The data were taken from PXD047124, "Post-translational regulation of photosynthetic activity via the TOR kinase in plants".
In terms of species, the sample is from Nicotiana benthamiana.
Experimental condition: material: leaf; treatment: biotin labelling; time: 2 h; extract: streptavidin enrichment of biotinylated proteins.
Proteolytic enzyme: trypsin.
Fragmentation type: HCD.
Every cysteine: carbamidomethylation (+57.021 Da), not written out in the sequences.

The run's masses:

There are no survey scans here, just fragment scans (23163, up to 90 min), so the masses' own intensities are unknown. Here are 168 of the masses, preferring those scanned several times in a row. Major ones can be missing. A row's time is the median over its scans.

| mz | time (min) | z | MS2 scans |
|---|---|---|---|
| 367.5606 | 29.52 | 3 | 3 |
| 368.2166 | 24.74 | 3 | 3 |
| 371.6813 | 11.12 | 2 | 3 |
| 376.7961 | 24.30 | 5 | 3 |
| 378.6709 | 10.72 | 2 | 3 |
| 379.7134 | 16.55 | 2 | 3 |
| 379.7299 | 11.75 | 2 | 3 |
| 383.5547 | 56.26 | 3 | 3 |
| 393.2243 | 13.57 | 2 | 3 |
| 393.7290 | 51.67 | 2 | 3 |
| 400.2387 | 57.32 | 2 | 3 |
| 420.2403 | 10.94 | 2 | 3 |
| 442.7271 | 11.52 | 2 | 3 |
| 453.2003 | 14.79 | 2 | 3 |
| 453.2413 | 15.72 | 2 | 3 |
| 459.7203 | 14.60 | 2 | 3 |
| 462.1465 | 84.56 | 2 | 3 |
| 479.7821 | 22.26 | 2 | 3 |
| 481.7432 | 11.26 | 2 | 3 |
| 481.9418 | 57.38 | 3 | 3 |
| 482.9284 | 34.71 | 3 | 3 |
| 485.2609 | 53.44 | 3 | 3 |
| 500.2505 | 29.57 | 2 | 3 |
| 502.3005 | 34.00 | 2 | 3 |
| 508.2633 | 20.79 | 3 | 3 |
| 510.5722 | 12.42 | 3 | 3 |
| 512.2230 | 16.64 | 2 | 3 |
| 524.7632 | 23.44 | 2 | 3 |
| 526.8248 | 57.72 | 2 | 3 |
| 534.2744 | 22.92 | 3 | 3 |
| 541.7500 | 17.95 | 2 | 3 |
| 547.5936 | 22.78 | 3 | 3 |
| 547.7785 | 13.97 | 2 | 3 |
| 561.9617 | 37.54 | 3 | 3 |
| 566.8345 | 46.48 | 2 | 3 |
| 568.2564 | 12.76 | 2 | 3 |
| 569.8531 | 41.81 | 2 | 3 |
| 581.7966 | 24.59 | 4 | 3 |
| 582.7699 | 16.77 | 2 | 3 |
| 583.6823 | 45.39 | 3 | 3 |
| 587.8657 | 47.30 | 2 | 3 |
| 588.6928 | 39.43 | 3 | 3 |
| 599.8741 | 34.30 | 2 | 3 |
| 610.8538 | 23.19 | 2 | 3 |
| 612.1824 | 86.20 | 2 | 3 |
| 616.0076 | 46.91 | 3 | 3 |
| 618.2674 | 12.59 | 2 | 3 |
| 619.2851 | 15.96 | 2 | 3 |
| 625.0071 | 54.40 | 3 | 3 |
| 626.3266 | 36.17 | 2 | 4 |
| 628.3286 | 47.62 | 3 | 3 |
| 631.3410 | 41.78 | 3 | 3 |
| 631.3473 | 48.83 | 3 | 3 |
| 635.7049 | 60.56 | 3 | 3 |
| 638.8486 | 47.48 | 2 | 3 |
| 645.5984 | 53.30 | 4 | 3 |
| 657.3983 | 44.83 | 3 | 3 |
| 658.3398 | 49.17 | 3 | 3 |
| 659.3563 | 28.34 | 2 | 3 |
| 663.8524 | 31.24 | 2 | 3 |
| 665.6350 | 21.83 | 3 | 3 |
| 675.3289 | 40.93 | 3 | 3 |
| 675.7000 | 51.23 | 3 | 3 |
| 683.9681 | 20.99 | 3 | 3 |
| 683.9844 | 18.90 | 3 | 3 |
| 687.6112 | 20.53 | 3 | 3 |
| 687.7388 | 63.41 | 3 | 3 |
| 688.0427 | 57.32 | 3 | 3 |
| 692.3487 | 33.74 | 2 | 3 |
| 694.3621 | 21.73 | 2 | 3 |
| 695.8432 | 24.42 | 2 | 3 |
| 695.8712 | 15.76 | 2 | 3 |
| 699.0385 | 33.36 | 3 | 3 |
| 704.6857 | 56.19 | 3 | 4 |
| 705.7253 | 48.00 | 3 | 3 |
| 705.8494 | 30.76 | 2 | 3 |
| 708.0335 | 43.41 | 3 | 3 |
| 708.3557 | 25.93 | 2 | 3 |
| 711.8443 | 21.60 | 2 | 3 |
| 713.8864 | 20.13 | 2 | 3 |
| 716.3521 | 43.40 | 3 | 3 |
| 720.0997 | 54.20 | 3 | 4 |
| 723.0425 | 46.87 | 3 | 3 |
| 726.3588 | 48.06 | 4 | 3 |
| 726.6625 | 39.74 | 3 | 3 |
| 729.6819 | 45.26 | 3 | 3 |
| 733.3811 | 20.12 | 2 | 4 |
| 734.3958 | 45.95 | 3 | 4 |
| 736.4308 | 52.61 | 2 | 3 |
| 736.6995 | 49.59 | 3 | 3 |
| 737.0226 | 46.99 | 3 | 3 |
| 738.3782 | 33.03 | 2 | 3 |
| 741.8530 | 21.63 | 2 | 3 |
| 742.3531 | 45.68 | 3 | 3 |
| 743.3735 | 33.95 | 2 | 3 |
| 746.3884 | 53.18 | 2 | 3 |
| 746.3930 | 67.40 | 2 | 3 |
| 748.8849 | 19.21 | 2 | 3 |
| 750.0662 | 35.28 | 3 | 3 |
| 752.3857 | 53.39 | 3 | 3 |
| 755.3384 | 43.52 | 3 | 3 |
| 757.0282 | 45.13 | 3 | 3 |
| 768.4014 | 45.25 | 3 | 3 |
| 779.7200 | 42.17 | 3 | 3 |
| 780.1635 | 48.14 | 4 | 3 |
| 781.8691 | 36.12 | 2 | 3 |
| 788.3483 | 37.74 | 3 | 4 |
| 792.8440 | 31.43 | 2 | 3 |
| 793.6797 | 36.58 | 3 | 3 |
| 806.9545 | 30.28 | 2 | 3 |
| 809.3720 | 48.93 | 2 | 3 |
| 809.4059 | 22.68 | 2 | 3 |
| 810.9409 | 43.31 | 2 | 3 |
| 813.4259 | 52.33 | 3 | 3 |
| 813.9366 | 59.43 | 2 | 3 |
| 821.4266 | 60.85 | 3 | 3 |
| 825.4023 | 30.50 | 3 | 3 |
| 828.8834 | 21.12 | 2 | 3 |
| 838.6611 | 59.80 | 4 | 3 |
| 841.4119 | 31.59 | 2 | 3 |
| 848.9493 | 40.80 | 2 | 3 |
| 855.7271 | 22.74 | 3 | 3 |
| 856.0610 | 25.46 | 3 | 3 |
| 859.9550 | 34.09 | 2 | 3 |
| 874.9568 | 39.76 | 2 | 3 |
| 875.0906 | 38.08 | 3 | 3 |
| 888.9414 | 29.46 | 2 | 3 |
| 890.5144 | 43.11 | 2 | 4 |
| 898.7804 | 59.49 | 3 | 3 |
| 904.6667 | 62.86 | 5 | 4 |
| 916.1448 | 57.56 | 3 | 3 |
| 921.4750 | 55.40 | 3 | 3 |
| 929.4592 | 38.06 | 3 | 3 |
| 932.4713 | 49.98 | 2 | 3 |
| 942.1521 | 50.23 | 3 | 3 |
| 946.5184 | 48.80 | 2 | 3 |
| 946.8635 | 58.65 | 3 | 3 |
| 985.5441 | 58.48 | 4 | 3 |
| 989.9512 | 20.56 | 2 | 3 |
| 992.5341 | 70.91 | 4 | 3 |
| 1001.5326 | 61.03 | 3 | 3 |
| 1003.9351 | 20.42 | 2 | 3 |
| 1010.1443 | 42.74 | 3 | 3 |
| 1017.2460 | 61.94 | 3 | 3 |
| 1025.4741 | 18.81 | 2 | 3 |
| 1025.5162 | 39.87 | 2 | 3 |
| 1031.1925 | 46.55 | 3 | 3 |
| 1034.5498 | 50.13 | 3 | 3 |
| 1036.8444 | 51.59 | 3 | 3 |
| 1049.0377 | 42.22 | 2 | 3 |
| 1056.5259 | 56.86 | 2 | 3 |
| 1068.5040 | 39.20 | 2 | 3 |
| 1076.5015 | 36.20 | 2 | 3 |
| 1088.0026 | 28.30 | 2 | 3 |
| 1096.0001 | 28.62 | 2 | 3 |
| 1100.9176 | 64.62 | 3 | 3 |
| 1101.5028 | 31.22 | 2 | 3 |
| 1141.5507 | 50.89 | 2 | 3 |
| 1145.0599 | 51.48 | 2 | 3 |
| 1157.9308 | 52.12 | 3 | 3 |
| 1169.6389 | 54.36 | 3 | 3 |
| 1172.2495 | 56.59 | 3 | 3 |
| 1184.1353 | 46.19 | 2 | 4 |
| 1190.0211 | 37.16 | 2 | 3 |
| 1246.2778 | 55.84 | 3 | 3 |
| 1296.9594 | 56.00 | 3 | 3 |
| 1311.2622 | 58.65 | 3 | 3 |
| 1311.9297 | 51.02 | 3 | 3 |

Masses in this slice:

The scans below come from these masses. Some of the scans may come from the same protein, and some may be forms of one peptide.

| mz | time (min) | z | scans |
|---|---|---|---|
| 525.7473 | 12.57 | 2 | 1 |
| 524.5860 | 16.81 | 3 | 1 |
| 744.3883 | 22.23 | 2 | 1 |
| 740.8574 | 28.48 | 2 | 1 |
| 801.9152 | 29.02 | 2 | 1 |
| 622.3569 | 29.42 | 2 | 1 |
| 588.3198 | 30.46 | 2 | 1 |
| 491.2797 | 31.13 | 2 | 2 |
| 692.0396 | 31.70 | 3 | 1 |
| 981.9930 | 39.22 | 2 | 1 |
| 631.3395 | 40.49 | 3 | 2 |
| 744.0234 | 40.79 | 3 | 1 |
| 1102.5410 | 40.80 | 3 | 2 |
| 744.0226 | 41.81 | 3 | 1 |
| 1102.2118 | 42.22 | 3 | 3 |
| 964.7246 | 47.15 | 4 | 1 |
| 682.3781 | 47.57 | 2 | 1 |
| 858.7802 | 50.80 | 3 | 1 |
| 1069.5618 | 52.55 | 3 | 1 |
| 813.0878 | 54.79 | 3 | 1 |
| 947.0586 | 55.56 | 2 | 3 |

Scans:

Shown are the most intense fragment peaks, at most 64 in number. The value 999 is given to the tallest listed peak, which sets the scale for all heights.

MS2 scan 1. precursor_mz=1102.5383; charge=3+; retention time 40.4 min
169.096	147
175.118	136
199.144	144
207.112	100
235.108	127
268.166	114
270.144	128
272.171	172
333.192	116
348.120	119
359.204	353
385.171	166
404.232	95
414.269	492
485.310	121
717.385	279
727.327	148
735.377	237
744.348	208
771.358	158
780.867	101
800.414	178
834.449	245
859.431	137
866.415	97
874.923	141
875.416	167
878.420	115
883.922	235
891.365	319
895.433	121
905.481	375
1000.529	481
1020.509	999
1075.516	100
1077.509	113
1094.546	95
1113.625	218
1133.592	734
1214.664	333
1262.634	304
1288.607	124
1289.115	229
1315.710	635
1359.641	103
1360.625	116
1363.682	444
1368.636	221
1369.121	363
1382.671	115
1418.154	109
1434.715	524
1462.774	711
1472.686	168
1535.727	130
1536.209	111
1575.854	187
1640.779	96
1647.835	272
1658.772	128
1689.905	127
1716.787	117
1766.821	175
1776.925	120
Assignments:
y1: 175.118
y2: 272.171
y3: 359.204
y6: 735.377
y7: 834.449
y8: 905.481
y9: 1020.509
y10: 1133.592
y11: 1262.634
y12: 1363.682
y13: 1434.715
y16: 1647.835
b8: 891.365
b14: 1472.686
b16: 1658.772
y22-NH3 2+: 1094.546
b15-H2O 2+: 771.358
b16-H2O: 1640.779
internal AP: 169.096
internal PLG: 268.166
ID: SAEYMTHAPLGSLNSVGGVATEIN(+0.98)AVNYVSPR (prob. 0.90)
Source protein: Photosystem II CP43 reaction center protein (psbC, Q3C1I3, Nicotiana sylvestris)

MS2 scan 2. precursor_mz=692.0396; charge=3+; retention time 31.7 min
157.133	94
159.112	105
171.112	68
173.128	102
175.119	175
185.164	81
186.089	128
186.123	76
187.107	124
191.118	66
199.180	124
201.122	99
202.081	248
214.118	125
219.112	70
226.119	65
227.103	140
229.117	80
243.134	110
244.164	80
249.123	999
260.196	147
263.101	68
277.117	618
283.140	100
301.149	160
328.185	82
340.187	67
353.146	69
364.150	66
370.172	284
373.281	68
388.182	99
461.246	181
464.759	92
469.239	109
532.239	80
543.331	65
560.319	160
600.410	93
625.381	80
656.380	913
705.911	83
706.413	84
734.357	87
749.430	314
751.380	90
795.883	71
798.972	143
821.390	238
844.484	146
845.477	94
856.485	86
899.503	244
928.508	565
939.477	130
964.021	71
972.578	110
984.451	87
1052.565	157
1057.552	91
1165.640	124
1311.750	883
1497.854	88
Assignments:
y2: 260.196
y3: 373.281
y5: 600.410
y7: 844.484
y8: 972.578
y9 2+: 543.331
y11: 1311.750
y11 2+: 656.380
y12 2+: 705.911
y13: 1497.854
y13 2+: 749.430
y14 2+: 798.972
y16 2+: 899.503
y17 2+: 964.021
b2: 277.117
b3: 364.150
a2: 249.123
internal VS-CO: 159.112
internal NV-CO: 186.123
internal VS: 187.107
internal SN: 202.081
internal NV: 214.118
internal PE: 227.103
internal EI: 243.134
internal SNV-H2O: 283.140
internal SNV: 301.149
internal PEI: 340.187
internal SNVS: 388.182
y12 2+ 13C: 706.413
ID: FESNVSVPEIKEDQVLIK (prob. 0.99)
Source protein: 2-methylene-furan-3-one reductase (LOC107761424, A0A1S3X5Z4, Nicotiana tabacum)

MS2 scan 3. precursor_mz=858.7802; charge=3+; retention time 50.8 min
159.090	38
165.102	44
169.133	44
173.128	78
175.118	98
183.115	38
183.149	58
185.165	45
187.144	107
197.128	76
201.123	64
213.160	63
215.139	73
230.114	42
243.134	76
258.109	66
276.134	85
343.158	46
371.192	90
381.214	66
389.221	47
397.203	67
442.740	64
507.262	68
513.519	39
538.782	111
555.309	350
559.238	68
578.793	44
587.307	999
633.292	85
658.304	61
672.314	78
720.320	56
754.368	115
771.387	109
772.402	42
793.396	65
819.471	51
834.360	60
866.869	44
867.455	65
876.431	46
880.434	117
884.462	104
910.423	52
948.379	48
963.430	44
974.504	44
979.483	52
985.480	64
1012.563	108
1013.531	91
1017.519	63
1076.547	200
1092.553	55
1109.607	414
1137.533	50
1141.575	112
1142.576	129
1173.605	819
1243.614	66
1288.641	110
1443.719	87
Assignments:
y1: 175.118
y7: 793.396
y7 2+: 397.203
y8: 880.434
y10: 1076.547
y10 2+: 538.782
y11: 1173.605
y11 2+: 587.307
b2: 215.139
b5: 559.238
b6: 672.314
b7: 771.387
b8: 884.462
b9: 1013.531
b10: 1141.575
b11: 1288.641
y10-CH4SO: 1012.563
y11-CH4SO: 1109.607
y11-CH4SO 2+: 555.309
y11-NH3 2+: 578.793
y14-H2O 2+: 772.402
b2-H2O: 197.128
b7-NH3: 754.368
b8-NH3: 867.455
a2: 187.144
internal LV-CO: 185.165
internal LV: 213.160
internal EQ-CO: 230.114
internal LE: 243.134
internal EQ: 258.109
internal QF: 276.134
internal NDL: 343.158
internal LEQ: 371.192
internal PPVS: 381.214
b10 13C: 1142.576
ID: LTDNDLVLEQFLPPVSPM(+15.99)VAGFR (prob. 0.99)
Source protein: Phosphoinositide phosphatase SAC9 isoform X1 (LOC107817952, A0AC58RSZ8, Nicotiana tabacum)

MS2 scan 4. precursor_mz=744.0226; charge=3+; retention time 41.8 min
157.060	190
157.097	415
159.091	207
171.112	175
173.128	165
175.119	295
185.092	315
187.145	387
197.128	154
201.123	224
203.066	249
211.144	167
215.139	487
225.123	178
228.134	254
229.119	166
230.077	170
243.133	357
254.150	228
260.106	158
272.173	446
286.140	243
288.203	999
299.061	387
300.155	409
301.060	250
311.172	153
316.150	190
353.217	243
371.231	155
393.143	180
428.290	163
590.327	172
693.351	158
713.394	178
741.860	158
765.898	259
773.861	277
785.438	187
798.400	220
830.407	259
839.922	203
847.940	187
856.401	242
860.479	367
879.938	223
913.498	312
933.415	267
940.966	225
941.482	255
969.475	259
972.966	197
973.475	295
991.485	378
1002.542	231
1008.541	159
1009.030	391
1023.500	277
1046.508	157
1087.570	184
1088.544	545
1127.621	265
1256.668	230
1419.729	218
Assignments:
y1: 175.119
y2: 288.203
y12 2+: 773.861
y13 2+: 830.407
y14 2+: 879.938
y16 2+: 972.966
y17 2+: 1023.500
b2: 185.092
b3: 286.140
a2: 157.097
imm(W): 159.091
y16 2+ 13C: 973.475
ID: SPTGEVIFGGETM(+31.99)RFWDLR (prob. 0.20); or SPTGEVIFGGETMRFW(+31.99)DLR (prob. 0.20); or other (prob. 0.60)
Source protein: Photosystem II CP43 reaction center protein (psbC, Q3C1I3, Nicotiana sylvestris), if the peptide is right

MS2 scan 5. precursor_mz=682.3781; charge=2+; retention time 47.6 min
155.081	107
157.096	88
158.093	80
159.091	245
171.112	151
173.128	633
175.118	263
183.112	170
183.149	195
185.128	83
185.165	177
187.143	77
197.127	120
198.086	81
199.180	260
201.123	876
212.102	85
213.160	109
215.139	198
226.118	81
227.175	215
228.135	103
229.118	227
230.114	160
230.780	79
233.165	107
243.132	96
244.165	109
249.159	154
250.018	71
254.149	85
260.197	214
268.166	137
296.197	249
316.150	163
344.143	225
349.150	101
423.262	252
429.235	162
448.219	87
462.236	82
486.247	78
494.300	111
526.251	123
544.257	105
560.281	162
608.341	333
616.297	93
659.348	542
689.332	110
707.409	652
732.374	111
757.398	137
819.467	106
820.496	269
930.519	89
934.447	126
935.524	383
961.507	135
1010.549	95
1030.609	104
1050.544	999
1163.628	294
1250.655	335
Assignments:
y2: 260.197
y3: 423.262
y4: 494.300
y5: 608.341
y6: 707.409
y7: 820.496
y8: 935.524
y9: 1050.544
y10: 1163.628
y11: 1250.655
b2: 201.123
b4: 429.235
b5: 544.257
b2-H2O: 183.112
b3-H2O: 296.197
b5-H2O: 526.251
a2: 173.128
internal IV-CO: 185.165
internal IV: 213.160
internal ID: 229.118
internal SID: 316.150
internal IDD: 344.143
internal NAY: 349.150
internal VNAY: 448.219
internal NAYI: 462.236
ID: LSIDDIVNAYIK (prob. 0.99)
Source protein: alpha,alpha-trehalose-phosphate synthase (UDP-forming) (LOC104219266, A0A1U7VJG9, Nicotiana sylvestris)

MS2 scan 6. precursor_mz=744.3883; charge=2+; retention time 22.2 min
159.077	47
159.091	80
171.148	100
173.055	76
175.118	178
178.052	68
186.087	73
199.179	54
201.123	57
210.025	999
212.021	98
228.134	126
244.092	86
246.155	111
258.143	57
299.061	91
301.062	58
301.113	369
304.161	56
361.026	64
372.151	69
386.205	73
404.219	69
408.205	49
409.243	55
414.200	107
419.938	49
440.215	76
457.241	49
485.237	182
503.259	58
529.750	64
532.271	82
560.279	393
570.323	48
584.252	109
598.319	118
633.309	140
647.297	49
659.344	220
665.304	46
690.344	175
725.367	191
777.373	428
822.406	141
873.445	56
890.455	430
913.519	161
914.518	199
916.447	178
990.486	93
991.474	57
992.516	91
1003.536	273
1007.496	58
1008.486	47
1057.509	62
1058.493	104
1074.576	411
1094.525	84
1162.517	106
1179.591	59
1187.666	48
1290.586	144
Assignments:
y3: 404.219
y4: 532.271
y5: 633.309
y6: 690.344
y7: 777.373
y8: 890.455
y9: 1003.536
y10: 1074.576
y11: 1187.666
b2: 173.055
b3: 301.113
b4: 414.200
b5: 485.237
b6: 598.319
y2-NH3: 258.143
y3-H2O: 386.205
y8-NH3: 873.445
a5: 457.241
a6: 570.323
ID: GDQIAIISGTQEQK (prob. 0.99)
Source protein: KH domain-containing protein At4g18375 (LOC104232538, A0A1U7X319, Nicotiana sylvestris)

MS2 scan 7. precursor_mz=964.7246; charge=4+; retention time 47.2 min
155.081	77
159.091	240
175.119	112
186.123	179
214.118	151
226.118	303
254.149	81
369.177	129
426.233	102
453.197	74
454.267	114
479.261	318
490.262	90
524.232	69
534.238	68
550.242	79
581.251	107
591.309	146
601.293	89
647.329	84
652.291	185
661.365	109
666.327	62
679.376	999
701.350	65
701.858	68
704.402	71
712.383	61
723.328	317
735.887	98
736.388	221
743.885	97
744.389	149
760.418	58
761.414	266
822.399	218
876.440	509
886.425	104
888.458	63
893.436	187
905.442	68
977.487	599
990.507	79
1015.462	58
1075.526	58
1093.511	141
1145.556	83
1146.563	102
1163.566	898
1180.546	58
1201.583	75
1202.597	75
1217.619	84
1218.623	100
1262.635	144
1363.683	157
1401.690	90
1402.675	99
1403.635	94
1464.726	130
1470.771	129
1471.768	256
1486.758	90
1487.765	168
Assignments: none
ID: no peptide assigned

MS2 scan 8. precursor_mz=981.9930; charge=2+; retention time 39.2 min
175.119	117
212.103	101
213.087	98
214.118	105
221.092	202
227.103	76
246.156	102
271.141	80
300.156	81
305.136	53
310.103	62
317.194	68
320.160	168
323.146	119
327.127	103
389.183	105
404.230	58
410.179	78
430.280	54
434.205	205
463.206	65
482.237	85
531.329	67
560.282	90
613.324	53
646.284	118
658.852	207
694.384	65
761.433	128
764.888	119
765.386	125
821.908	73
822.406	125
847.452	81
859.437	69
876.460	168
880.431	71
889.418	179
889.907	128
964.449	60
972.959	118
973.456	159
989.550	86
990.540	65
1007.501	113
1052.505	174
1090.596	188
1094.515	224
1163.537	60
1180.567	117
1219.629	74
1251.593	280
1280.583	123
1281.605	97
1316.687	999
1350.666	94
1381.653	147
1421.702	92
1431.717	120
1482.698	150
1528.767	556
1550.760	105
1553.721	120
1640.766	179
Assignments:
y1: 175.119
y4: 482.237
y6: 694.384
y10: 1052.505
y11: 1180.567
y12: 1251.593
y13: 1350.666
y14: 1421.702
y15: 1550.760
b3: 300.156
b6: 613.324
y11-NH3: 1163.537
ID: ELGIEAVAQGDADLVSYGR (prob. 0.99)
Source protein: 12-oxophytodienoate reductase (LOC104221778, A0A1U7VXV1, Nicotiana sylvestris)
Probable second peptide in the scan: YGVNPDPETLDMVTLAAR, charge 2, m/z 981.49; its peaks: b2 221.092, y2 246.156, y3 317.194, b3 320.160, y4 430.280, b4 434.205, y5 531.329, b6 646.284, y7 761.433, y8 876.460, y9 989.550, y10 1090.596, y12 1316.687, y13 1431.717, y14 1528.767

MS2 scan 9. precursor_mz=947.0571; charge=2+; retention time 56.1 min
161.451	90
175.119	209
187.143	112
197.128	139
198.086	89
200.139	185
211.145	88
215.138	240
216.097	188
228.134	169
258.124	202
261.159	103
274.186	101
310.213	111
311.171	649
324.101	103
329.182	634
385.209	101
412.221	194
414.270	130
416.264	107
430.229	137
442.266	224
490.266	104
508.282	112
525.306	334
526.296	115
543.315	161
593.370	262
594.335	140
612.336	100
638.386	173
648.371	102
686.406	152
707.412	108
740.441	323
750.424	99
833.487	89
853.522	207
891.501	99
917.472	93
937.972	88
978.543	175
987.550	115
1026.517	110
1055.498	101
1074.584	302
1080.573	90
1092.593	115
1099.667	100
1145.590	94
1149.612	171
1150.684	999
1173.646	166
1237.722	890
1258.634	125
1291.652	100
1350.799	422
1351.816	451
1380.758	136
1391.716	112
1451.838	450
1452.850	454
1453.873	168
Assignments:
y5: 593.370
y6: 740.441
y7: 853.522
y10: 1150.684
y11: 1237.722
y12: 1350.799
y13: 1451.838
b2: 215.138
b3: 329.182
b4: 442.266
b5: 543.315
b2-H2O: 197.128
b3-H2O: 311.171
b5-H2O: 525.306
b5-NH3: 526.296
b6-H2O: 638.386
a2: 187.143
a4: 414.270
internal TN-H2O: 198.086
internal NL-CO: 200.139
internal TN: 216.097
internal NL: 228.134
internal IF: 261.159
internal LSPS: 385.209
internal TNLT: 430.229
y13 13C: 1452.850
ID: ITNLTLSPSIIFGYLLK (prob. 0.99)
Source protein: Photosystem II CP43 reaction center protein (psbC, Q3C1I3, Nicotiana sylvestris)

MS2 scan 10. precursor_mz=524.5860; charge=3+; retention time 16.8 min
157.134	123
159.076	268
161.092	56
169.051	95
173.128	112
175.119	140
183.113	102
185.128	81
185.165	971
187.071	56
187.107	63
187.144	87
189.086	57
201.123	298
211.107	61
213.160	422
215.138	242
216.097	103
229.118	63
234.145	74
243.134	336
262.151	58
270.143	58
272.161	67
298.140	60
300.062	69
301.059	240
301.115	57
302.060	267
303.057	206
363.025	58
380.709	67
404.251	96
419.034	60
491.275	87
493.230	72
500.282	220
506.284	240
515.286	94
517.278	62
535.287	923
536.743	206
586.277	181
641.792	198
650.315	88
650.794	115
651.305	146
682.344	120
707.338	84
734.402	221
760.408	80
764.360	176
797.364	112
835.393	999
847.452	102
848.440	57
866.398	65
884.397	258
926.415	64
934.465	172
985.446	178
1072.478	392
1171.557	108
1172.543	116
Assignments:
y3: 404.251
y5: 682.344
y6: 797.364
y7: 884.397
y8: 985.446
y8 2+: 493.230
y9: 1072.478
y9 2+: 536.743
y10: 1171.557
y10 2+: 586.277
y11 2+: 650.794
y12 2+: 707.338
b2: 159.076
b3: 272.161
y7-H2O: 866.398
y11-H2O 2+: 641.792
ID: SAIEVSTSDYDKEK (prob. 0.75); or other (prob. 0.25)

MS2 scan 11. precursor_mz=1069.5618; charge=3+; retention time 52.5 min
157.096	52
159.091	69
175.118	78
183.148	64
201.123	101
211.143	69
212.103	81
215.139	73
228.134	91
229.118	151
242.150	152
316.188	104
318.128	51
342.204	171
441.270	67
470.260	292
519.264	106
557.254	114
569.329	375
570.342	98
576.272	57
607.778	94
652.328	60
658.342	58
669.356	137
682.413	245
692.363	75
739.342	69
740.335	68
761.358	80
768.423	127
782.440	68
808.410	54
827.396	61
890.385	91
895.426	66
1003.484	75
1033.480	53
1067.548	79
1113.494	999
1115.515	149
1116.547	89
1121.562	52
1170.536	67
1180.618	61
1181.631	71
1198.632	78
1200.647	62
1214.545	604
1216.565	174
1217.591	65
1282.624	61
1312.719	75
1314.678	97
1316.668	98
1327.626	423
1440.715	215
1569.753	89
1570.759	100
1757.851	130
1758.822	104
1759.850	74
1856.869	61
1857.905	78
Assignments:
y1: 175.118
y5: 576.272
y6: 739.342
y9: 1113.494
y9 2+: 557.254
y10: 1214.545
y10 2+: 607.778
y11: 1327.626
y12: 1440.715
y13: 1569.753
y15: 1757.851
b2: 229.118
b3: 342.204
b4: 470.260
b5: 569.329
b6: 682.413
y14-NH3 2+: 827.396
a2: 201.123
internal LP-CO: 183.148
internal LP: 211.143
internal PN: 212.103
internal IT: 215.139
internal QV: 228.134
internal LQ: 242.150
internal STE: 318.128
y13 13C: 1570.759
ID: DLLQVLPNSSALVVSTEIITPNYYQGSER (prob. 0.99)
Source protein: 3-ketoacyl-CoA synthase (LOC104233049, A0A1U7XCJ2, Nicotiana sylvestris)

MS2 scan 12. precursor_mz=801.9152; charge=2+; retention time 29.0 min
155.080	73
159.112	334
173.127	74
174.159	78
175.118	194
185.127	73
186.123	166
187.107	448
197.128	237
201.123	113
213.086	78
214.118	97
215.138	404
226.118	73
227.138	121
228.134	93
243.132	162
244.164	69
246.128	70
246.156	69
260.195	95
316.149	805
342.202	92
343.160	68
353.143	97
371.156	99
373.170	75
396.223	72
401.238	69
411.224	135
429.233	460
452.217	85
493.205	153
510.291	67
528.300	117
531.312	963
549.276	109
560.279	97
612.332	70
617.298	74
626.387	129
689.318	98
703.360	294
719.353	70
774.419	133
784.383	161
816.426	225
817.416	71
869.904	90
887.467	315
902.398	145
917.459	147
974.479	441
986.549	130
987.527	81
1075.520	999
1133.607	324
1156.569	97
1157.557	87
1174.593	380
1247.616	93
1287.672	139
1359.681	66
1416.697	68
Assignments:
y2: 260.195
y5: 531.312
y7: 703.360
y9: 917.459
y10: 974.479
y11: 1075.520
y12: 1174.593
y13: 1287.672
b2: 187.107
b3: 316.149
b4: 429.233
b5: 528.300
y12-H2O: 1156.569
y12-NH3: 1157.557
b4-H2O: 411.224
b5-H2O: 510.291
a2: 159.112
a4: 401.238
internal VT-CO: 173.127
internal VT: 201.123
internal DP: 213.086
internal EL-CO: 215.138
internal EL: 243.132
internal VEL: 342.202
internal VTGD: 373.170
ID: SVELVTGDVGDPSSLK (prob. 0.99)
Source protein: Uncharacterized protein LOC104223818 (LOC104223818, A0A1U7WG62, Nicotiana sylvestris)

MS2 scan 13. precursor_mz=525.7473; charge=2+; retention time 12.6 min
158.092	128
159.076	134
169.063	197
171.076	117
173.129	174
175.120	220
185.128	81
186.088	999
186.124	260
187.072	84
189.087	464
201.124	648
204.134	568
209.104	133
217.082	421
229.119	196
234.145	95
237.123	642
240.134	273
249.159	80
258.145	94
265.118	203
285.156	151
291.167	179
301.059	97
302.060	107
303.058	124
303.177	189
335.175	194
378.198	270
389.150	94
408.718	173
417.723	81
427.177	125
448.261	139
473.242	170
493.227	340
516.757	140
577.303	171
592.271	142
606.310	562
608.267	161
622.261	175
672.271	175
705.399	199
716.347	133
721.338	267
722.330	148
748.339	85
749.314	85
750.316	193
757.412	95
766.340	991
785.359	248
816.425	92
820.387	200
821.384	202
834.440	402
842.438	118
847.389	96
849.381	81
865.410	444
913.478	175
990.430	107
Assignments:
y2: 204.134
y3: 291.167
y4: 378.198
y5: 493.227
y6: 606.310
y7: 766.340
y8: 865.410
b2: 186.088
b3: 285.156
y2-H2O: 186.124
y7-NH3: 749.314
b2-NH3: 169.063
b4-H2O: 427.177
a2: 158.092
internal CLD: 389.150
ID: ANVCLDSSGK (prob. 0.99)
Source protein: ACT domain-containing protein ACR (LOC104214779, A0A1U7VCY6, Nicotiana sylvestris)

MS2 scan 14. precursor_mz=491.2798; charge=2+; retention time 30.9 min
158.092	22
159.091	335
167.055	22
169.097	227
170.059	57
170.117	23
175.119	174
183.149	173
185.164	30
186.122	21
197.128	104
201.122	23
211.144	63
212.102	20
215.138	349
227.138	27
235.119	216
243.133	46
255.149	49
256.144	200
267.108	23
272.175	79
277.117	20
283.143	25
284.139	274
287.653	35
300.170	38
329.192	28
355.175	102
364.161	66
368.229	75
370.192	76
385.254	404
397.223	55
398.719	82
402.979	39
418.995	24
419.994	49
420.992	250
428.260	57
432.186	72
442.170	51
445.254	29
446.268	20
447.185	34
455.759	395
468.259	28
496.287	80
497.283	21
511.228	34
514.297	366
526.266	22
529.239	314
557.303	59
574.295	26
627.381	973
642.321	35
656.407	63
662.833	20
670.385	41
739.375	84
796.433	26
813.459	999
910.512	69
Assignments:
y1: 175.119
y3: 385.254
y4: 514.297
y5: 627.381
y6: 813.459
y7: 910.512
y7 2+: 455.759
b2: 169.097
b3: 355.175
b4: 468.259
y1-NH3: 158.092
y3-NH3: 368.229
y4-H2O: 496.287
y6-NH3: 796.433
y6-NH3 2+: 398.719
internal PL-CO: 183.149
internal PL: 211.144
internal LE-CO: 215.138
internal LE: 243.133
internal PW-CO: 256.144
internal WL-CO: 272.175
internal PW: 284.139
internal WL: 300.170
internal PWL: 397.223
internal PWLE: 526.266
imm(W): 159.091
ID: APWLEPLR (prob. 0.99)
Source protein: Photosystem II CP43 reaction center protein (psbC, Q3C1I3, Nicotiana sylvestris)

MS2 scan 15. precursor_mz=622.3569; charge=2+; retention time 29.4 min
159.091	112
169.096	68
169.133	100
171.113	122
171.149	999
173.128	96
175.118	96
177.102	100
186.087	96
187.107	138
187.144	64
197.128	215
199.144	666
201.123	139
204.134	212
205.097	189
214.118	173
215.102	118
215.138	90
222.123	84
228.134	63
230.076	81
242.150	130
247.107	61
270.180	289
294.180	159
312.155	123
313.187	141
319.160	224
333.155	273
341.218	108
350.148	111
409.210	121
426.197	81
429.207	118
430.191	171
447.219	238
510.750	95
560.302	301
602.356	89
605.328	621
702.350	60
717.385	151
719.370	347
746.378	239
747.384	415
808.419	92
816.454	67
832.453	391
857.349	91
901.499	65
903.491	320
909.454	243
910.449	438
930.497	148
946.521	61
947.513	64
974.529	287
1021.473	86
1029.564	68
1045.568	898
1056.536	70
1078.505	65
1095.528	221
Assignments:
y2: 294.180
y3: 409.210
y5: 605.328
y6: 719.370
y7: 832.453
y8: 903.491
y9: 974.529
y10: 1045.568
b2: 199.144
b3: 270.180
b4: 341.218
y6-NH3: 702.350
a2: 171.149
internal PV-CO: 169.133
internal VA: 171.113
internal VD-CO: 187.107
internal PV: 197.128
internal AAA: 214.118
internal VD: 215.102
internal LN: 228.134
internal VAA: 242.150
internal PVD: 312.155
internal VAAA: 313.187
internal NPVD: 426.197
ID: VVAAALNPVDFK (prob. 0.99)
Source protein: 2-methylene-furan-3-one reductase (LOC107761424, A0A1S3X5Z4, Nicotiana tabacum)
Probable second peptide in the scan: FGQYWIQDGK, charge 2, m/z 621.30; its peaks: y2 204.134, b2 205.097, y3 319.160, b3 333.155, y4 447.219, y5 560.302, y6 746.378

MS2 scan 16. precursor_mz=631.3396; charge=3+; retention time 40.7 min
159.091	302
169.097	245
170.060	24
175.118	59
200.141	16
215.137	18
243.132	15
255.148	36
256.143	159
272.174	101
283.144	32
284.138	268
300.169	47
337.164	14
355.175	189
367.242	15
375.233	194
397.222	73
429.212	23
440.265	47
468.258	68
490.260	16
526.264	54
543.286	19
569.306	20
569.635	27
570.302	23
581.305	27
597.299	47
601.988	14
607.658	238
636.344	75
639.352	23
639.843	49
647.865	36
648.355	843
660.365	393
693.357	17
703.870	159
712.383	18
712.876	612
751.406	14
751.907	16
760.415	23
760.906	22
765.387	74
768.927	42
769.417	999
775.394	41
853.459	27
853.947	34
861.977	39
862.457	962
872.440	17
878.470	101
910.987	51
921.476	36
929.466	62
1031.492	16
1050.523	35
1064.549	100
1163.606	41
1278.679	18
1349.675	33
Against scan 14, the neutral mass is about 910.45 Da heavier. The peaks in common include that scan's b2, b3, b4 and y1. Shifted by that mass, divided by the ion's charge: that scan's y7 2+ to 910.987 (y16 2+ here).
Assignments:
y1: 175.118
y3: 375.233
y4: 490.260
y6: 660.365
y7: 775.394
y8: 872.440
y9: 929.466
y10 2+: 543.286
y12 2+: 648.355
y13 2+: 712.876
y14 2+: 769.417
y15 2+: 862.457
y16 2+: 910.987
y16 3+: 607.658
b2: 169.097
b3: 355.175
b4: 468.258
b5: 597.299
y12-NH3: 1278.679
y12-H2O 2+: 639.352
y12-NH3 2+: 639.843
y13-H2O 2+: 703.870
y14-H2O 2+: 760.415
y14-NH3 2+: 760.906
y15-H2O 2+: 853.459
y15-NH3 2+: 853.947
b3-H2O: 337.164
b13-NH3 2+: 693.357
a4: 440.265
a5: 569.306
internal LE-CO: 215.137
internal LE: 243.132
internal PW-CO: 256.143
internal WL-CO: 272.174
internal PW: 284.138
internal WL: 300.169
internal PLR: 367.242
internal PWL: 397.222
internal WLE: 429.212
internal PWLE: 526.264
internal PLRGPN(+0.98): 636.344
imm(W): 159.091
ID: APWLEPLRGPN(+0.98)GLDLSR (prob. 0.99)
Source protein: Photosystem II CP43 reaction center protein (psbC, Q3C1I3, Nicotiana sylvestris)

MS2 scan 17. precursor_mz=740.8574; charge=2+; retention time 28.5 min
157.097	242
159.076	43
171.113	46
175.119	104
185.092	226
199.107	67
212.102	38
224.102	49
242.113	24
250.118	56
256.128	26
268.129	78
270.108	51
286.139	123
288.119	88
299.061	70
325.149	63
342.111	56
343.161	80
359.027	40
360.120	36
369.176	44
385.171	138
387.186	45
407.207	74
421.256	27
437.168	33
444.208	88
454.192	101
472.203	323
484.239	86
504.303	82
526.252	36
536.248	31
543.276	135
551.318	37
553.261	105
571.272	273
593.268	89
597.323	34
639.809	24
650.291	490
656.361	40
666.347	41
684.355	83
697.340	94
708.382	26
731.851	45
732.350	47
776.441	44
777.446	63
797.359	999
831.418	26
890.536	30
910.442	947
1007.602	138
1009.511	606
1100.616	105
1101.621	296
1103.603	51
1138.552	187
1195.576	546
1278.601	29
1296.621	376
Assignments:
y1: 175.119
y3: 407.207
y4: 536.248
y5: 593.268
y6: 650.291
y7: 797.359
y8: 910.442
y9: 1009.511
y10: 1138.552
y11: 1195.576
y12: 1296.621
y13 2+: 697.340
b2: 185.092
b3: 286.139
b4: 343.161
b5: 472.203
b6: 571.272
b7: 684.355
b8: 831.418
y12-H2O: 1278.601
y12-H2O 2+: 639.809
b3-H2O: 268.129
b4-H2O: 325.149
b5-H2O: 454.192
b6-H2O: 553.261
b7-H2O: 666.347
a2: 157.097
a5: 444.208
a6: 543.276
a7: 656.361
prec-H2O 2+: 731.851
prec-NH3 2+: 732.350
internal TG: 159.076
internal PT-CO: 171.113
internal PT: 199.107
internal PTG: 256.128
internal TGE-H2O: 270.108
internal TGE: 288.119
internal PTGE: 385.171
internal TGEV: 387.186
internal PTGEV: 484.239
internal PTGEVI: 597.323
ID: SPTGEVIFGGETMR (prob. 0.99)
Source protein: Photosystem II CP43 reaction center protein (psbC, Q3C1I3, Nicotiana sylvestris)

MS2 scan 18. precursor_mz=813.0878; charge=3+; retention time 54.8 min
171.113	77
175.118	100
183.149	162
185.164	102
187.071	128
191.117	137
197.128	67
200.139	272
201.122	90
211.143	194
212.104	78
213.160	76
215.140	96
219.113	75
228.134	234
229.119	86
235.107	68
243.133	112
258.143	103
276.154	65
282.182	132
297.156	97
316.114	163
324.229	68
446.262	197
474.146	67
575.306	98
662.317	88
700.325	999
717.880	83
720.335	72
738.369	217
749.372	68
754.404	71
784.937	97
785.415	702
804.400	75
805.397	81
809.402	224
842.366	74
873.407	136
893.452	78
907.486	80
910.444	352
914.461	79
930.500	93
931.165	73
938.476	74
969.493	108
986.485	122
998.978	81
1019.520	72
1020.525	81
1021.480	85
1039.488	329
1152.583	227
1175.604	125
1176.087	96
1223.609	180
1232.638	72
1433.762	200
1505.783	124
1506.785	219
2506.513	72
Assignments:
y2: 276.154
y4: 446.262
y5: 575.306
y6: 738.369
y7: 809.402
y8: 910.444
y9: 1039.488
y10: 1152.583
y11: 1223.609
y13: 1433.762
b2: 228.134
b6: 662.317
b8: 804.400
y2-H2O: 258.143
y9-H2O: 1021.480
b3-H2O: 297.156
b9-H2O: 873.407
b10-H2O: 986.485
a2: 200.139
internal PLA: 282.182
internal LPL: 324.229
ID: NLSFAEAASLPLAIETAYEGLEK (prob. 0.99)
Source protein: 2-methylene-furan-3-one reductase (LOC107761424, A0A1S3X5Z4, Nicotiana tabacum)

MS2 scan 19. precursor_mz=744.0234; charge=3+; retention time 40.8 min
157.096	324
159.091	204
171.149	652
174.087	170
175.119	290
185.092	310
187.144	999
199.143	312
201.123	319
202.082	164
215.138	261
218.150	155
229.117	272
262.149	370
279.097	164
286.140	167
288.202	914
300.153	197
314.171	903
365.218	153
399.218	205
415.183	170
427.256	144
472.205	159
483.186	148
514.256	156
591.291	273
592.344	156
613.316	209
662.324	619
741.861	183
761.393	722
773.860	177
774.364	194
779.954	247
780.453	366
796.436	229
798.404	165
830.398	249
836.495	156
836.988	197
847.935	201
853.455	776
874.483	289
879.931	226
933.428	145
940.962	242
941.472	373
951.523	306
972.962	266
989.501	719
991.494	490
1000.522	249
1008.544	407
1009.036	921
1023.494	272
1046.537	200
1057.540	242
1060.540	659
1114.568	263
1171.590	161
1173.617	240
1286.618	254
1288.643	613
Assignments:
y1: 175.119
y2: 288.202
y12 2+: 773.860
y13 2+: 830.398
y14 2+: 879.931
y16 2+: 972.962
y17 2+: 1023.494
b2: 185.092
b3: 286.140
b5: 472.205
a2: 157.096
imm(W): 159.091
y12 2+ 13C: 774.364
ID: SPTGEVIFGGETMRFW(+31.99)DLR (prob. 0.20); or SPTGEVIFGGETM(+31.99)RFWDLR (prob. 0.15); or other (prob. 0.65)
Source protein: Photosystem II CP43 reaction center protein (psbC, Q3C1I3, Nicotiana sylvestris), if the peptide is right

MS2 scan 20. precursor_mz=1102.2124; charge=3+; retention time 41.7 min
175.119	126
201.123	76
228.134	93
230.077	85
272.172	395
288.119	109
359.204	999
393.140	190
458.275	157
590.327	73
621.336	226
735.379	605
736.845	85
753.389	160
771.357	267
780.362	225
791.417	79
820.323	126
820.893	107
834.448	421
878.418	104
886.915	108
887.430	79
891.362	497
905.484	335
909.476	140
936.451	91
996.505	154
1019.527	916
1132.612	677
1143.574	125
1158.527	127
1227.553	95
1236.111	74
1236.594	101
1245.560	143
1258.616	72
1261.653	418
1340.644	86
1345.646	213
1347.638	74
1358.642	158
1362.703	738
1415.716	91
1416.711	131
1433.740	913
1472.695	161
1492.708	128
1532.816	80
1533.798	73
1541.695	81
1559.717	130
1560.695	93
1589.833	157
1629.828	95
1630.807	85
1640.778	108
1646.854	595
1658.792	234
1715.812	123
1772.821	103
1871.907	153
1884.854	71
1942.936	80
Compared with scan 1, this peptide measures about 0.98 Da lighter. The peaks in common include that scan's b14, b16, y1, y2, y3, y6, y7 and y8. Moved by the same mass: that scan's y9 to 1019.527, y10 to 1132.612, y11 to 1261.653, y12 to 1362.703, y13 to 1433.740.
Assignments:
y1: 175.119
y2: 272.172
y3: 359.204
y4: 458.275
y5: 621.336
y6: 735.379
y7: 834.448
y8: 905.484
y9: 1019.527
y10: 1132.612
y11: 1261.653
y12: 1362.703
y13: 1433.740
y14: 1532.816
y15: 1589.833
y16: 1646.854
b3: 288.119
b7: 820.323
b8: 891.362
b11: 1158.527
b12: 1245.560
b13: 1358.642
b14: 1472.695
b14 2+: 736.845
b15: 1559.717
b15 2+: 780.362
b16: 1658.792
b17: 1715.812
b18: 1772.821
b18 2+: 886.915
b19: 1871.907
b19 2+: 936.451
b20: 1942.936
y13-H2O: 1415.716
y13-NH3: 1416.711
y16-NH3: 1629.828
b12-H2O: 1227.553
b15-H2O: 1541.695
b15-H2O 2+: 771.357
b16-H2O: 1640.778
b16-H2O 2+: 820.893
internal SL: 201.123
internal LN: 228.134
ID: SAEYMTHAPLGSLNSVGGVATEINAVNYVSPR (prob. 0.99)
Source protein: Photosystem II CP43 reaction center protein (psbC, Q3C1I3, Nicotiana sylvestris)

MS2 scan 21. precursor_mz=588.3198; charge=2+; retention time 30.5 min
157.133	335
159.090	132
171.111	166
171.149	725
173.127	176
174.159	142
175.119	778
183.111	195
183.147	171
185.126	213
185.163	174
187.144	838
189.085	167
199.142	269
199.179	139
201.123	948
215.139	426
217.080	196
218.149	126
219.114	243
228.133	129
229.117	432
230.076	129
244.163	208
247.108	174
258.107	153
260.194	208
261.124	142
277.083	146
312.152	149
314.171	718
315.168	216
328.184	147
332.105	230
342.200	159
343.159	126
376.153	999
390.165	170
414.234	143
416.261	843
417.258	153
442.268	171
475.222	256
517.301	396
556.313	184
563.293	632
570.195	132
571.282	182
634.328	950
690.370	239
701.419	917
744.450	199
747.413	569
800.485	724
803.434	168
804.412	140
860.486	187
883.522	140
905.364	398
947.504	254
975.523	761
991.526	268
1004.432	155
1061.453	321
Assignments:
y2: 260.194
y5: 517.301
y7: 701.419
y8: 800.485
y9: 947.504
b2: 229.117
b3: 376.153
b4: 475.222
y4-H2O: 442.268
y9-CH4SO: 883.522
b3-CH4SO: 312.152
a2: 201.123
internal AGE: 258.107
ID: DLM(+15.99)VIAGEALK (prob. 0.98)
Source protein: 3-ketoacyl-CoA synthase (LOC104233049, A0A1U7XCJ2, Nicotiana sylvestris)
Probable second peptide in the scan: VVDLLAPYQR, charge 2, m/z 587.34; its peaks: y1 175.119, b2 199.142, b3 314.171, y4 563.293, y5 634.328, y6 747.413, y8 975.523

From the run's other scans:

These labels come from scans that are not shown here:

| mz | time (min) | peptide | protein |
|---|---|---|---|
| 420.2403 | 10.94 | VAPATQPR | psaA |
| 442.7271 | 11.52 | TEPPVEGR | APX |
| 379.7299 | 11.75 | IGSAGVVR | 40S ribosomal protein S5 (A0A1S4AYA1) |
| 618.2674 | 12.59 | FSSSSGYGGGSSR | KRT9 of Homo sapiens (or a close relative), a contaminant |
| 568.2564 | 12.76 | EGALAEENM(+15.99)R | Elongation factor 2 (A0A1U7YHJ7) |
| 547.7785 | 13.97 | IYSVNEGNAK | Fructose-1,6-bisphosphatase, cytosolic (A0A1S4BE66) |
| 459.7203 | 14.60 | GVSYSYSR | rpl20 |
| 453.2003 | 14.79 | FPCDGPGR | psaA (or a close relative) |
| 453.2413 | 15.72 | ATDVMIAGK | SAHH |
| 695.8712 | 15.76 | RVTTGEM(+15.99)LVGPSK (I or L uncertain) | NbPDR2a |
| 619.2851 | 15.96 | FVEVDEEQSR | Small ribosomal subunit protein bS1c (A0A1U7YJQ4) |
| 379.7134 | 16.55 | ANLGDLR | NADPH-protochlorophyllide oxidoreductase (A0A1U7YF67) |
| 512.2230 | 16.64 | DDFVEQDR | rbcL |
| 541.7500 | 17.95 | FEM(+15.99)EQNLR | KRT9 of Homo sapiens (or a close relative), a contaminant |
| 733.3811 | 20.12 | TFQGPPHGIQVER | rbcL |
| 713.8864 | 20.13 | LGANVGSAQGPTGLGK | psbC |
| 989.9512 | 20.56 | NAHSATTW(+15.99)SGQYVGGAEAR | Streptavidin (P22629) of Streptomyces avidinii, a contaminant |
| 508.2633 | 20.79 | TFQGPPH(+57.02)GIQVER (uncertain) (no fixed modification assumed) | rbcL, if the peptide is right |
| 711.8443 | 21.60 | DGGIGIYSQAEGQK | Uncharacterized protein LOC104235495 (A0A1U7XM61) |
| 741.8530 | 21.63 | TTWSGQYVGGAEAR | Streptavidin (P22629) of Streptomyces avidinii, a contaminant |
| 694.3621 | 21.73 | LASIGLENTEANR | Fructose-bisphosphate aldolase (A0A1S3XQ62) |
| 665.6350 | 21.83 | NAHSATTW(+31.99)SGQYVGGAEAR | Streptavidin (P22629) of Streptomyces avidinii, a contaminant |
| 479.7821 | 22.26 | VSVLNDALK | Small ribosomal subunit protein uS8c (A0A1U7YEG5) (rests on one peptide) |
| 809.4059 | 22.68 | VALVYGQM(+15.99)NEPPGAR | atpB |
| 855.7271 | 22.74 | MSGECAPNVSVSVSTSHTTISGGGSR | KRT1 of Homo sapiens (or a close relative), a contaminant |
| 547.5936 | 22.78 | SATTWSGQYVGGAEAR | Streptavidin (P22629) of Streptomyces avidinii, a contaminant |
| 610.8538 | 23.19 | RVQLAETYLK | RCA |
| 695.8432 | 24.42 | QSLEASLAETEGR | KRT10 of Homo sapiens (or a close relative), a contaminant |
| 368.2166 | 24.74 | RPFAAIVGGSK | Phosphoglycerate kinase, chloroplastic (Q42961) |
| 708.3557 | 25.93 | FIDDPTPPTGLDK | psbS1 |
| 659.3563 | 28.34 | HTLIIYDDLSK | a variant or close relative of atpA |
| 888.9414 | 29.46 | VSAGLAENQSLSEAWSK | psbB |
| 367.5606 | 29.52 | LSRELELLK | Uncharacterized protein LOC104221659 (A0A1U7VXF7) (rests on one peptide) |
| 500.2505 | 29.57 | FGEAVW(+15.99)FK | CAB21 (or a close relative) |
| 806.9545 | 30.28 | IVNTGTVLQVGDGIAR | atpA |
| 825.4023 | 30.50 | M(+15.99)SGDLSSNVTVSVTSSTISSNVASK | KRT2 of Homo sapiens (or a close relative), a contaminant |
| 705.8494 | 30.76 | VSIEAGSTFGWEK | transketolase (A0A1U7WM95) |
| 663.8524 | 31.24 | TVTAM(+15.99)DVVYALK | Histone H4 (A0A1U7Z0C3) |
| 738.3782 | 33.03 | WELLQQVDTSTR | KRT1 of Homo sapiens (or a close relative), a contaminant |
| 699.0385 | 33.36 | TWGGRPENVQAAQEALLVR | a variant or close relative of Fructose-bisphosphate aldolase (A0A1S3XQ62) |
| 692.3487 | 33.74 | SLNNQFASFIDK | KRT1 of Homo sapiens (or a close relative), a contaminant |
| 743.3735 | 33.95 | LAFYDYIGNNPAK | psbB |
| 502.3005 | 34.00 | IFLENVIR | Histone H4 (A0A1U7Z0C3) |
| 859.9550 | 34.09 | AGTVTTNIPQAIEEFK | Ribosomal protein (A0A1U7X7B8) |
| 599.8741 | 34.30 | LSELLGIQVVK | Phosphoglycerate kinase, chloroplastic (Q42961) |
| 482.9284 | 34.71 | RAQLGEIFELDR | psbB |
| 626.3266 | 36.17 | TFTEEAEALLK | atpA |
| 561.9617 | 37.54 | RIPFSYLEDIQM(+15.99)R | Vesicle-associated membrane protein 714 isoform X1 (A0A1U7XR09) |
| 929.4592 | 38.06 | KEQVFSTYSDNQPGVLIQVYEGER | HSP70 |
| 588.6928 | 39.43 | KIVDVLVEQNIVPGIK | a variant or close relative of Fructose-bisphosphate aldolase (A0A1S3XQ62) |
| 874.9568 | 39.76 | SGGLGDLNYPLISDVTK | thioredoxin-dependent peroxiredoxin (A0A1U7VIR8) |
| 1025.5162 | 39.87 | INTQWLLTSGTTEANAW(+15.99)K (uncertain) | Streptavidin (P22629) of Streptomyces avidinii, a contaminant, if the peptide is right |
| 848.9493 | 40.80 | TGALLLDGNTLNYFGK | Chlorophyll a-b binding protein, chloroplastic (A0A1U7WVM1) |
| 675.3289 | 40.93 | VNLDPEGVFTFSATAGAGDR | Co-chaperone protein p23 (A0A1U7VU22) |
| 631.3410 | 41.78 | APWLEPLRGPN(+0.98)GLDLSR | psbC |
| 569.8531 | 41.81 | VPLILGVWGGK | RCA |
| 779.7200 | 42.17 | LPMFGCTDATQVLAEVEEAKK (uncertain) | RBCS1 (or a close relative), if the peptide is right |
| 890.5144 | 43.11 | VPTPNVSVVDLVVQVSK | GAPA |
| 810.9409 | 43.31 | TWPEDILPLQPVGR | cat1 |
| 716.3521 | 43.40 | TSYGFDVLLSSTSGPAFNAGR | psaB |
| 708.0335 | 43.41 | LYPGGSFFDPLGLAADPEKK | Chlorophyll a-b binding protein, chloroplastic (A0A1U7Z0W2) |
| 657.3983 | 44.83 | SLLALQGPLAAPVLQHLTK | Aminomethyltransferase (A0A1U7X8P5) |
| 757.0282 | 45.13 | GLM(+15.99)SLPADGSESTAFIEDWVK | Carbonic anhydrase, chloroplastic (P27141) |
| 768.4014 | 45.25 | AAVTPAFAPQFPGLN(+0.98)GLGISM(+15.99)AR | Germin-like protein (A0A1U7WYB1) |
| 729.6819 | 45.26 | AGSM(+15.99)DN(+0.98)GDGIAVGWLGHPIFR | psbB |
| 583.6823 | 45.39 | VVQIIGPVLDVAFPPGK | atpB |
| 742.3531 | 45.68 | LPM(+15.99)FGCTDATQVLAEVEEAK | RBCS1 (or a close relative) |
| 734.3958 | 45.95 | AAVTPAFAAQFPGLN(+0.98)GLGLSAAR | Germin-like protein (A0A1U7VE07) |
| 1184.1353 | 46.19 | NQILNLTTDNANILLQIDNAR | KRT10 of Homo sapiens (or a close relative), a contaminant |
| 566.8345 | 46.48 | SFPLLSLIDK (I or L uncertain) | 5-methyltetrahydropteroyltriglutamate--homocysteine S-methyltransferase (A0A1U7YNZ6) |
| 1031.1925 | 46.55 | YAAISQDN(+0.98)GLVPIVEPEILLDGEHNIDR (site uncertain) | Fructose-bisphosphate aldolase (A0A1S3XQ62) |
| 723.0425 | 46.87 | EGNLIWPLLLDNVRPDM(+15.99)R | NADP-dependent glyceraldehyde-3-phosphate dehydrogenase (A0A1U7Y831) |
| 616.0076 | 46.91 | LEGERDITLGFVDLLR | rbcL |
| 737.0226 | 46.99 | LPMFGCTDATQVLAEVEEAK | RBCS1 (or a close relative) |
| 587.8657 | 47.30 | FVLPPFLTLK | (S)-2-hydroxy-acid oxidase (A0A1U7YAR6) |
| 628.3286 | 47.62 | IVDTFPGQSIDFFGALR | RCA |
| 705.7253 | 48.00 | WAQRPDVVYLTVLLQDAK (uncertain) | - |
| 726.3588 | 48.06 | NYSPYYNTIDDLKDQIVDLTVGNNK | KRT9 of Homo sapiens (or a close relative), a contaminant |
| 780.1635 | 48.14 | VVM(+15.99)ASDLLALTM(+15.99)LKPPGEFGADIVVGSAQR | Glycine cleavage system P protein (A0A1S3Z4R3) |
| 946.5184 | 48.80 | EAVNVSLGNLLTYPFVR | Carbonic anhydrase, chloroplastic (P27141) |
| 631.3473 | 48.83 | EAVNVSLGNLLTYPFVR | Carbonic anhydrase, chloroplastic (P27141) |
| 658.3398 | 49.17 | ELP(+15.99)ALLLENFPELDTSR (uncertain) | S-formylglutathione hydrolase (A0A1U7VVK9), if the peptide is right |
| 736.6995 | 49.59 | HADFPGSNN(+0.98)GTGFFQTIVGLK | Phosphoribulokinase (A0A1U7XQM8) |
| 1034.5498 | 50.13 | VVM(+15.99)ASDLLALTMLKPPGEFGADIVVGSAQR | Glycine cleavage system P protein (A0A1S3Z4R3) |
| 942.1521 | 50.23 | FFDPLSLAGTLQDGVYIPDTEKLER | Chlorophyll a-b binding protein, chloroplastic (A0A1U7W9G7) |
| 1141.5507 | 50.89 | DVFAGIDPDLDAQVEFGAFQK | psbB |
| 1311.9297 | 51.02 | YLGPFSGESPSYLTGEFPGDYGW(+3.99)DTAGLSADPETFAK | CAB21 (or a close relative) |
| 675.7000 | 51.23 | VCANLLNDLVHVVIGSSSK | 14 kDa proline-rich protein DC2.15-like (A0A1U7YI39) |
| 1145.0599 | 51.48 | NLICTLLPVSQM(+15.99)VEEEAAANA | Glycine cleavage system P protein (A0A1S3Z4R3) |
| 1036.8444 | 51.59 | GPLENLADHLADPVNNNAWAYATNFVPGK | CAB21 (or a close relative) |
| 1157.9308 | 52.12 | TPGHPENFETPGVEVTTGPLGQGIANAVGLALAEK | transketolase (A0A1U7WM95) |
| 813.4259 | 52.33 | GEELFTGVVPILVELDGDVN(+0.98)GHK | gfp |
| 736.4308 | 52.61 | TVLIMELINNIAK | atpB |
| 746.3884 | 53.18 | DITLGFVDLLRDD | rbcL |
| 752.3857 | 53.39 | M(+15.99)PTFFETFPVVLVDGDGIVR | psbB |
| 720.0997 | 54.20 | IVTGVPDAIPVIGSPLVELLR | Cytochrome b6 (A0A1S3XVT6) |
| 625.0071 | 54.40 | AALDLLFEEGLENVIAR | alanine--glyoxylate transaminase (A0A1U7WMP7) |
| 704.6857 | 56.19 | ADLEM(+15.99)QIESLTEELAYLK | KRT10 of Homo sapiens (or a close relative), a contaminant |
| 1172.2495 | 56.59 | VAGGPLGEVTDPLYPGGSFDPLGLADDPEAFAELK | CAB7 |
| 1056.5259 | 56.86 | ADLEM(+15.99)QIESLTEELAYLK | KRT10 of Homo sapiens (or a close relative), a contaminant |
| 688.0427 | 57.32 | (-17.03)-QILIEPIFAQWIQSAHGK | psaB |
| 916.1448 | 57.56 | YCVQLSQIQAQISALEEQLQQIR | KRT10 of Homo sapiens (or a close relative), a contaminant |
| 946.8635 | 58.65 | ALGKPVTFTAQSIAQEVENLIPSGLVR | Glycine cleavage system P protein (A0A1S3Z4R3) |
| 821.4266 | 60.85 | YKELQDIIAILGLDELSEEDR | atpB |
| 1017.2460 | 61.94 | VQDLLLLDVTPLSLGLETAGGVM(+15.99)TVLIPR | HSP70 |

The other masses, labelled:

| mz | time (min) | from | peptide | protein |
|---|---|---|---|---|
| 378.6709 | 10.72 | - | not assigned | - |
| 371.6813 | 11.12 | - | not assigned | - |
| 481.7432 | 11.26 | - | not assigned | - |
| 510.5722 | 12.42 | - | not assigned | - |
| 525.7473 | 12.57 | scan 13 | ANVCLDSSGK | ACT domain-containing protein ACR (A0A1U7VCY6) |
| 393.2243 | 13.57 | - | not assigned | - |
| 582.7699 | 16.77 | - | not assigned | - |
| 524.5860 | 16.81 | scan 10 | SAIEVSTSDYDKEK (uncertain) | - |
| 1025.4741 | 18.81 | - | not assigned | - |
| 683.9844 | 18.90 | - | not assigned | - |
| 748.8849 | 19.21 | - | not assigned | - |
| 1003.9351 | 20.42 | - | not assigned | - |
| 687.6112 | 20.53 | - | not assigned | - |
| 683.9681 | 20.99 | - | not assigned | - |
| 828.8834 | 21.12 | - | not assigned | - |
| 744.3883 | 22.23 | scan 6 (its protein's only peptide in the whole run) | GDQIAIISGTQEQK | KH domain-containing protein At4g18375 (A0A1U7X319) (rests on one peptide) |
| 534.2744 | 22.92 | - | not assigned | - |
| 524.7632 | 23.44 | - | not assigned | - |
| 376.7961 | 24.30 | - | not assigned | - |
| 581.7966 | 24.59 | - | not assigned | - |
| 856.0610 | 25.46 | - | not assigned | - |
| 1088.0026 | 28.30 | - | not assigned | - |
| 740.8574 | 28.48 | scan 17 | SPTGEVIFGGETMR | psbC |
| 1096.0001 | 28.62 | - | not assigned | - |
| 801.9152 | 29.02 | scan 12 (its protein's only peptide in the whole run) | SVELVTGDVGDPSSLK | Uncharacterized protein LOC104223818 (A0A1U7WG62) (rests on one peptide) |
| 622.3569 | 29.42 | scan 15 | VVAAALNPVDFK | 2-methylene-furan-3-one reductase (A0A1S3X5Z4) |
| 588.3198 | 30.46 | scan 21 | DLM(+15.99)VIAGEALK | 3-ketoacyl-CoA synthase (A0A1U7XCJ2) |
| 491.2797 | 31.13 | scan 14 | APWLEPLR | psbC |
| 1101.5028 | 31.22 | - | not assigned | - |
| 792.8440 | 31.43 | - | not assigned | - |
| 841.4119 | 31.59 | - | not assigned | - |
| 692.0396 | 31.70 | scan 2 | FESNVSVPEIKEDQVLIK | 2-methylene-furan-3-one reductase (A0A1S3X5Z4) |
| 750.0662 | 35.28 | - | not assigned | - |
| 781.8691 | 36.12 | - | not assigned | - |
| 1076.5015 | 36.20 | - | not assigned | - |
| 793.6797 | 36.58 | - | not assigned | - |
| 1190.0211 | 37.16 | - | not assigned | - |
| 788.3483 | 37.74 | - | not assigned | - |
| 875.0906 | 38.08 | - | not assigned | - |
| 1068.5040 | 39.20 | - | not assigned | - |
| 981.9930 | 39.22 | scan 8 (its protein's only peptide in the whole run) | ELGIEAVAQGDADLVSYGR | 12-oxophytodienoate reductase (A0A1U7VXV1) (rests on one peptide) |
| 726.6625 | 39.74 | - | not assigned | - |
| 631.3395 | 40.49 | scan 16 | APWLEPLRGPN(+0.98)GLDLSR | psbC |
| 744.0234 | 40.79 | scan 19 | SPTGEVIFGGETMRFW(+31.99)DLR (only a guess) | psbC, if the peptide is right |
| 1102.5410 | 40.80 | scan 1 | SAEYMTHAPLGSLNSVGGVATEIN(+0.98)AVNYVSPR | psbC |
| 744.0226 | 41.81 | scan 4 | SPTGEVIFGGETM(+31.99)RFWDLR (only a guess) | psbC, if the peptide is right |
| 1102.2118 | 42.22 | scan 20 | SAEYMTHAPLGSLNSVGGVATEINAVNYVSPR | psbC |
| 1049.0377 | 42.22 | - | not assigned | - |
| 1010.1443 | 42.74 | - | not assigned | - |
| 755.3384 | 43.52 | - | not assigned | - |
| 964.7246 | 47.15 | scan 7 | not assigned | - |
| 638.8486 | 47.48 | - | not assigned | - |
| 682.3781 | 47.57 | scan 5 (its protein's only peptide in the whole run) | LSIDDIVNAYIK | alpha,alpha-trehalose-phosphate synthase (UDP-forming) (A0A1U7VJG9) (rests on one peptide) |
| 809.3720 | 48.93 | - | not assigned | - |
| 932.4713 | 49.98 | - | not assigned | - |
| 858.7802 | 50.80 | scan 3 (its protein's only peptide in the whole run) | LTDNDLVLEQFLPPVSPM(+15.99)VAGFR | Phosphoinositide phosphatase SAC9 isoform X1 (A0AC58RSZ8) (rests on one peptide) |
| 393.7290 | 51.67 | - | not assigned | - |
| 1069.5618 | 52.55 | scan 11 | DLLQVLPNSSALVVSTEIITPNYYQGSER | 3-ketoacyl-CoA synthase (A0A1U7XCJ2) |
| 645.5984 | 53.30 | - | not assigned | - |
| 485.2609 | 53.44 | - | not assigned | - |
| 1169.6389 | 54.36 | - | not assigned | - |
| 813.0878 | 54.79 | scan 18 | NLSFAEAASLPLAIETAYEGLEK | 2-methylene-furan-3-one reductase (A0A1S3X5Z4) |
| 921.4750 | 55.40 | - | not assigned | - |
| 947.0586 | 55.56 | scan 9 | ITNLTLSPSIIFGYLLK | psbC |
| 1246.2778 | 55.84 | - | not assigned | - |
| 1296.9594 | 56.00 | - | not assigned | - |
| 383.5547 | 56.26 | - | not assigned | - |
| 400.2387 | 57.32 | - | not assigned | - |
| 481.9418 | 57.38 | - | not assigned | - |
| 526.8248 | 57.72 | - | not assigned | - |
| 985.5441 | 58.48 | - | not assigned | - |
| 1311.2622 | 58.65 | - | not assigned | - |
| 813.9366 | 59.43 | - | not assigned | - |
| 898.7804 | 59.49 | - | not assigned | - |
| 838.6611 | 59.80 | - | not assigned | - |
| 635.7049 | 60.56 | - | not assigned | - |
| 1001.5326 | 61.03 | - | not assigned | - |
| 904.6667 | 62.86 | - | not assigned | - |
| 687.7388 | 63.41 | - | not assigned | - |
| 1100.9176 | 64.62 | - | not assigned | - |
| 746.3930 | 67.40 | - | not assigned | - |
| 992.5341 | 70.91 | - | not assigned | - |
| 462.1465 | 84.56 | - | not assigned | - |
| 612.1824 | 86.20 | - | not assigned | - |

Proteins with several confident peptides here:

- Scans 1, 9, 14, 16, 17 and 20: 5 peptides of Photosystem II CP43 reaction center protein (psbC, Q3C1I3, Nicotiana sylvestris). These scans cover residues 187-203, 332-345, 351-367 and 380-411 of its 461 residues. Scans 4 and 19 may belong here too.
- Scans 2, 15 and 18: 3 peptides of 2-methylene-furan-3-one reductase (LOC107761424, A0A1S3X5Z4, Nicotiana tabacum). These scans cover residues 96-125 and 201-223 of its 388 residues.
- Scans 11 and 21: 2 peptides of 3-ketoacyl-CoA synthase (LOC104233049, A0A1U7XCJ2, Nicotiana sylvestris). These scans cover residues 236-264 and 331-341 of its 496 residues.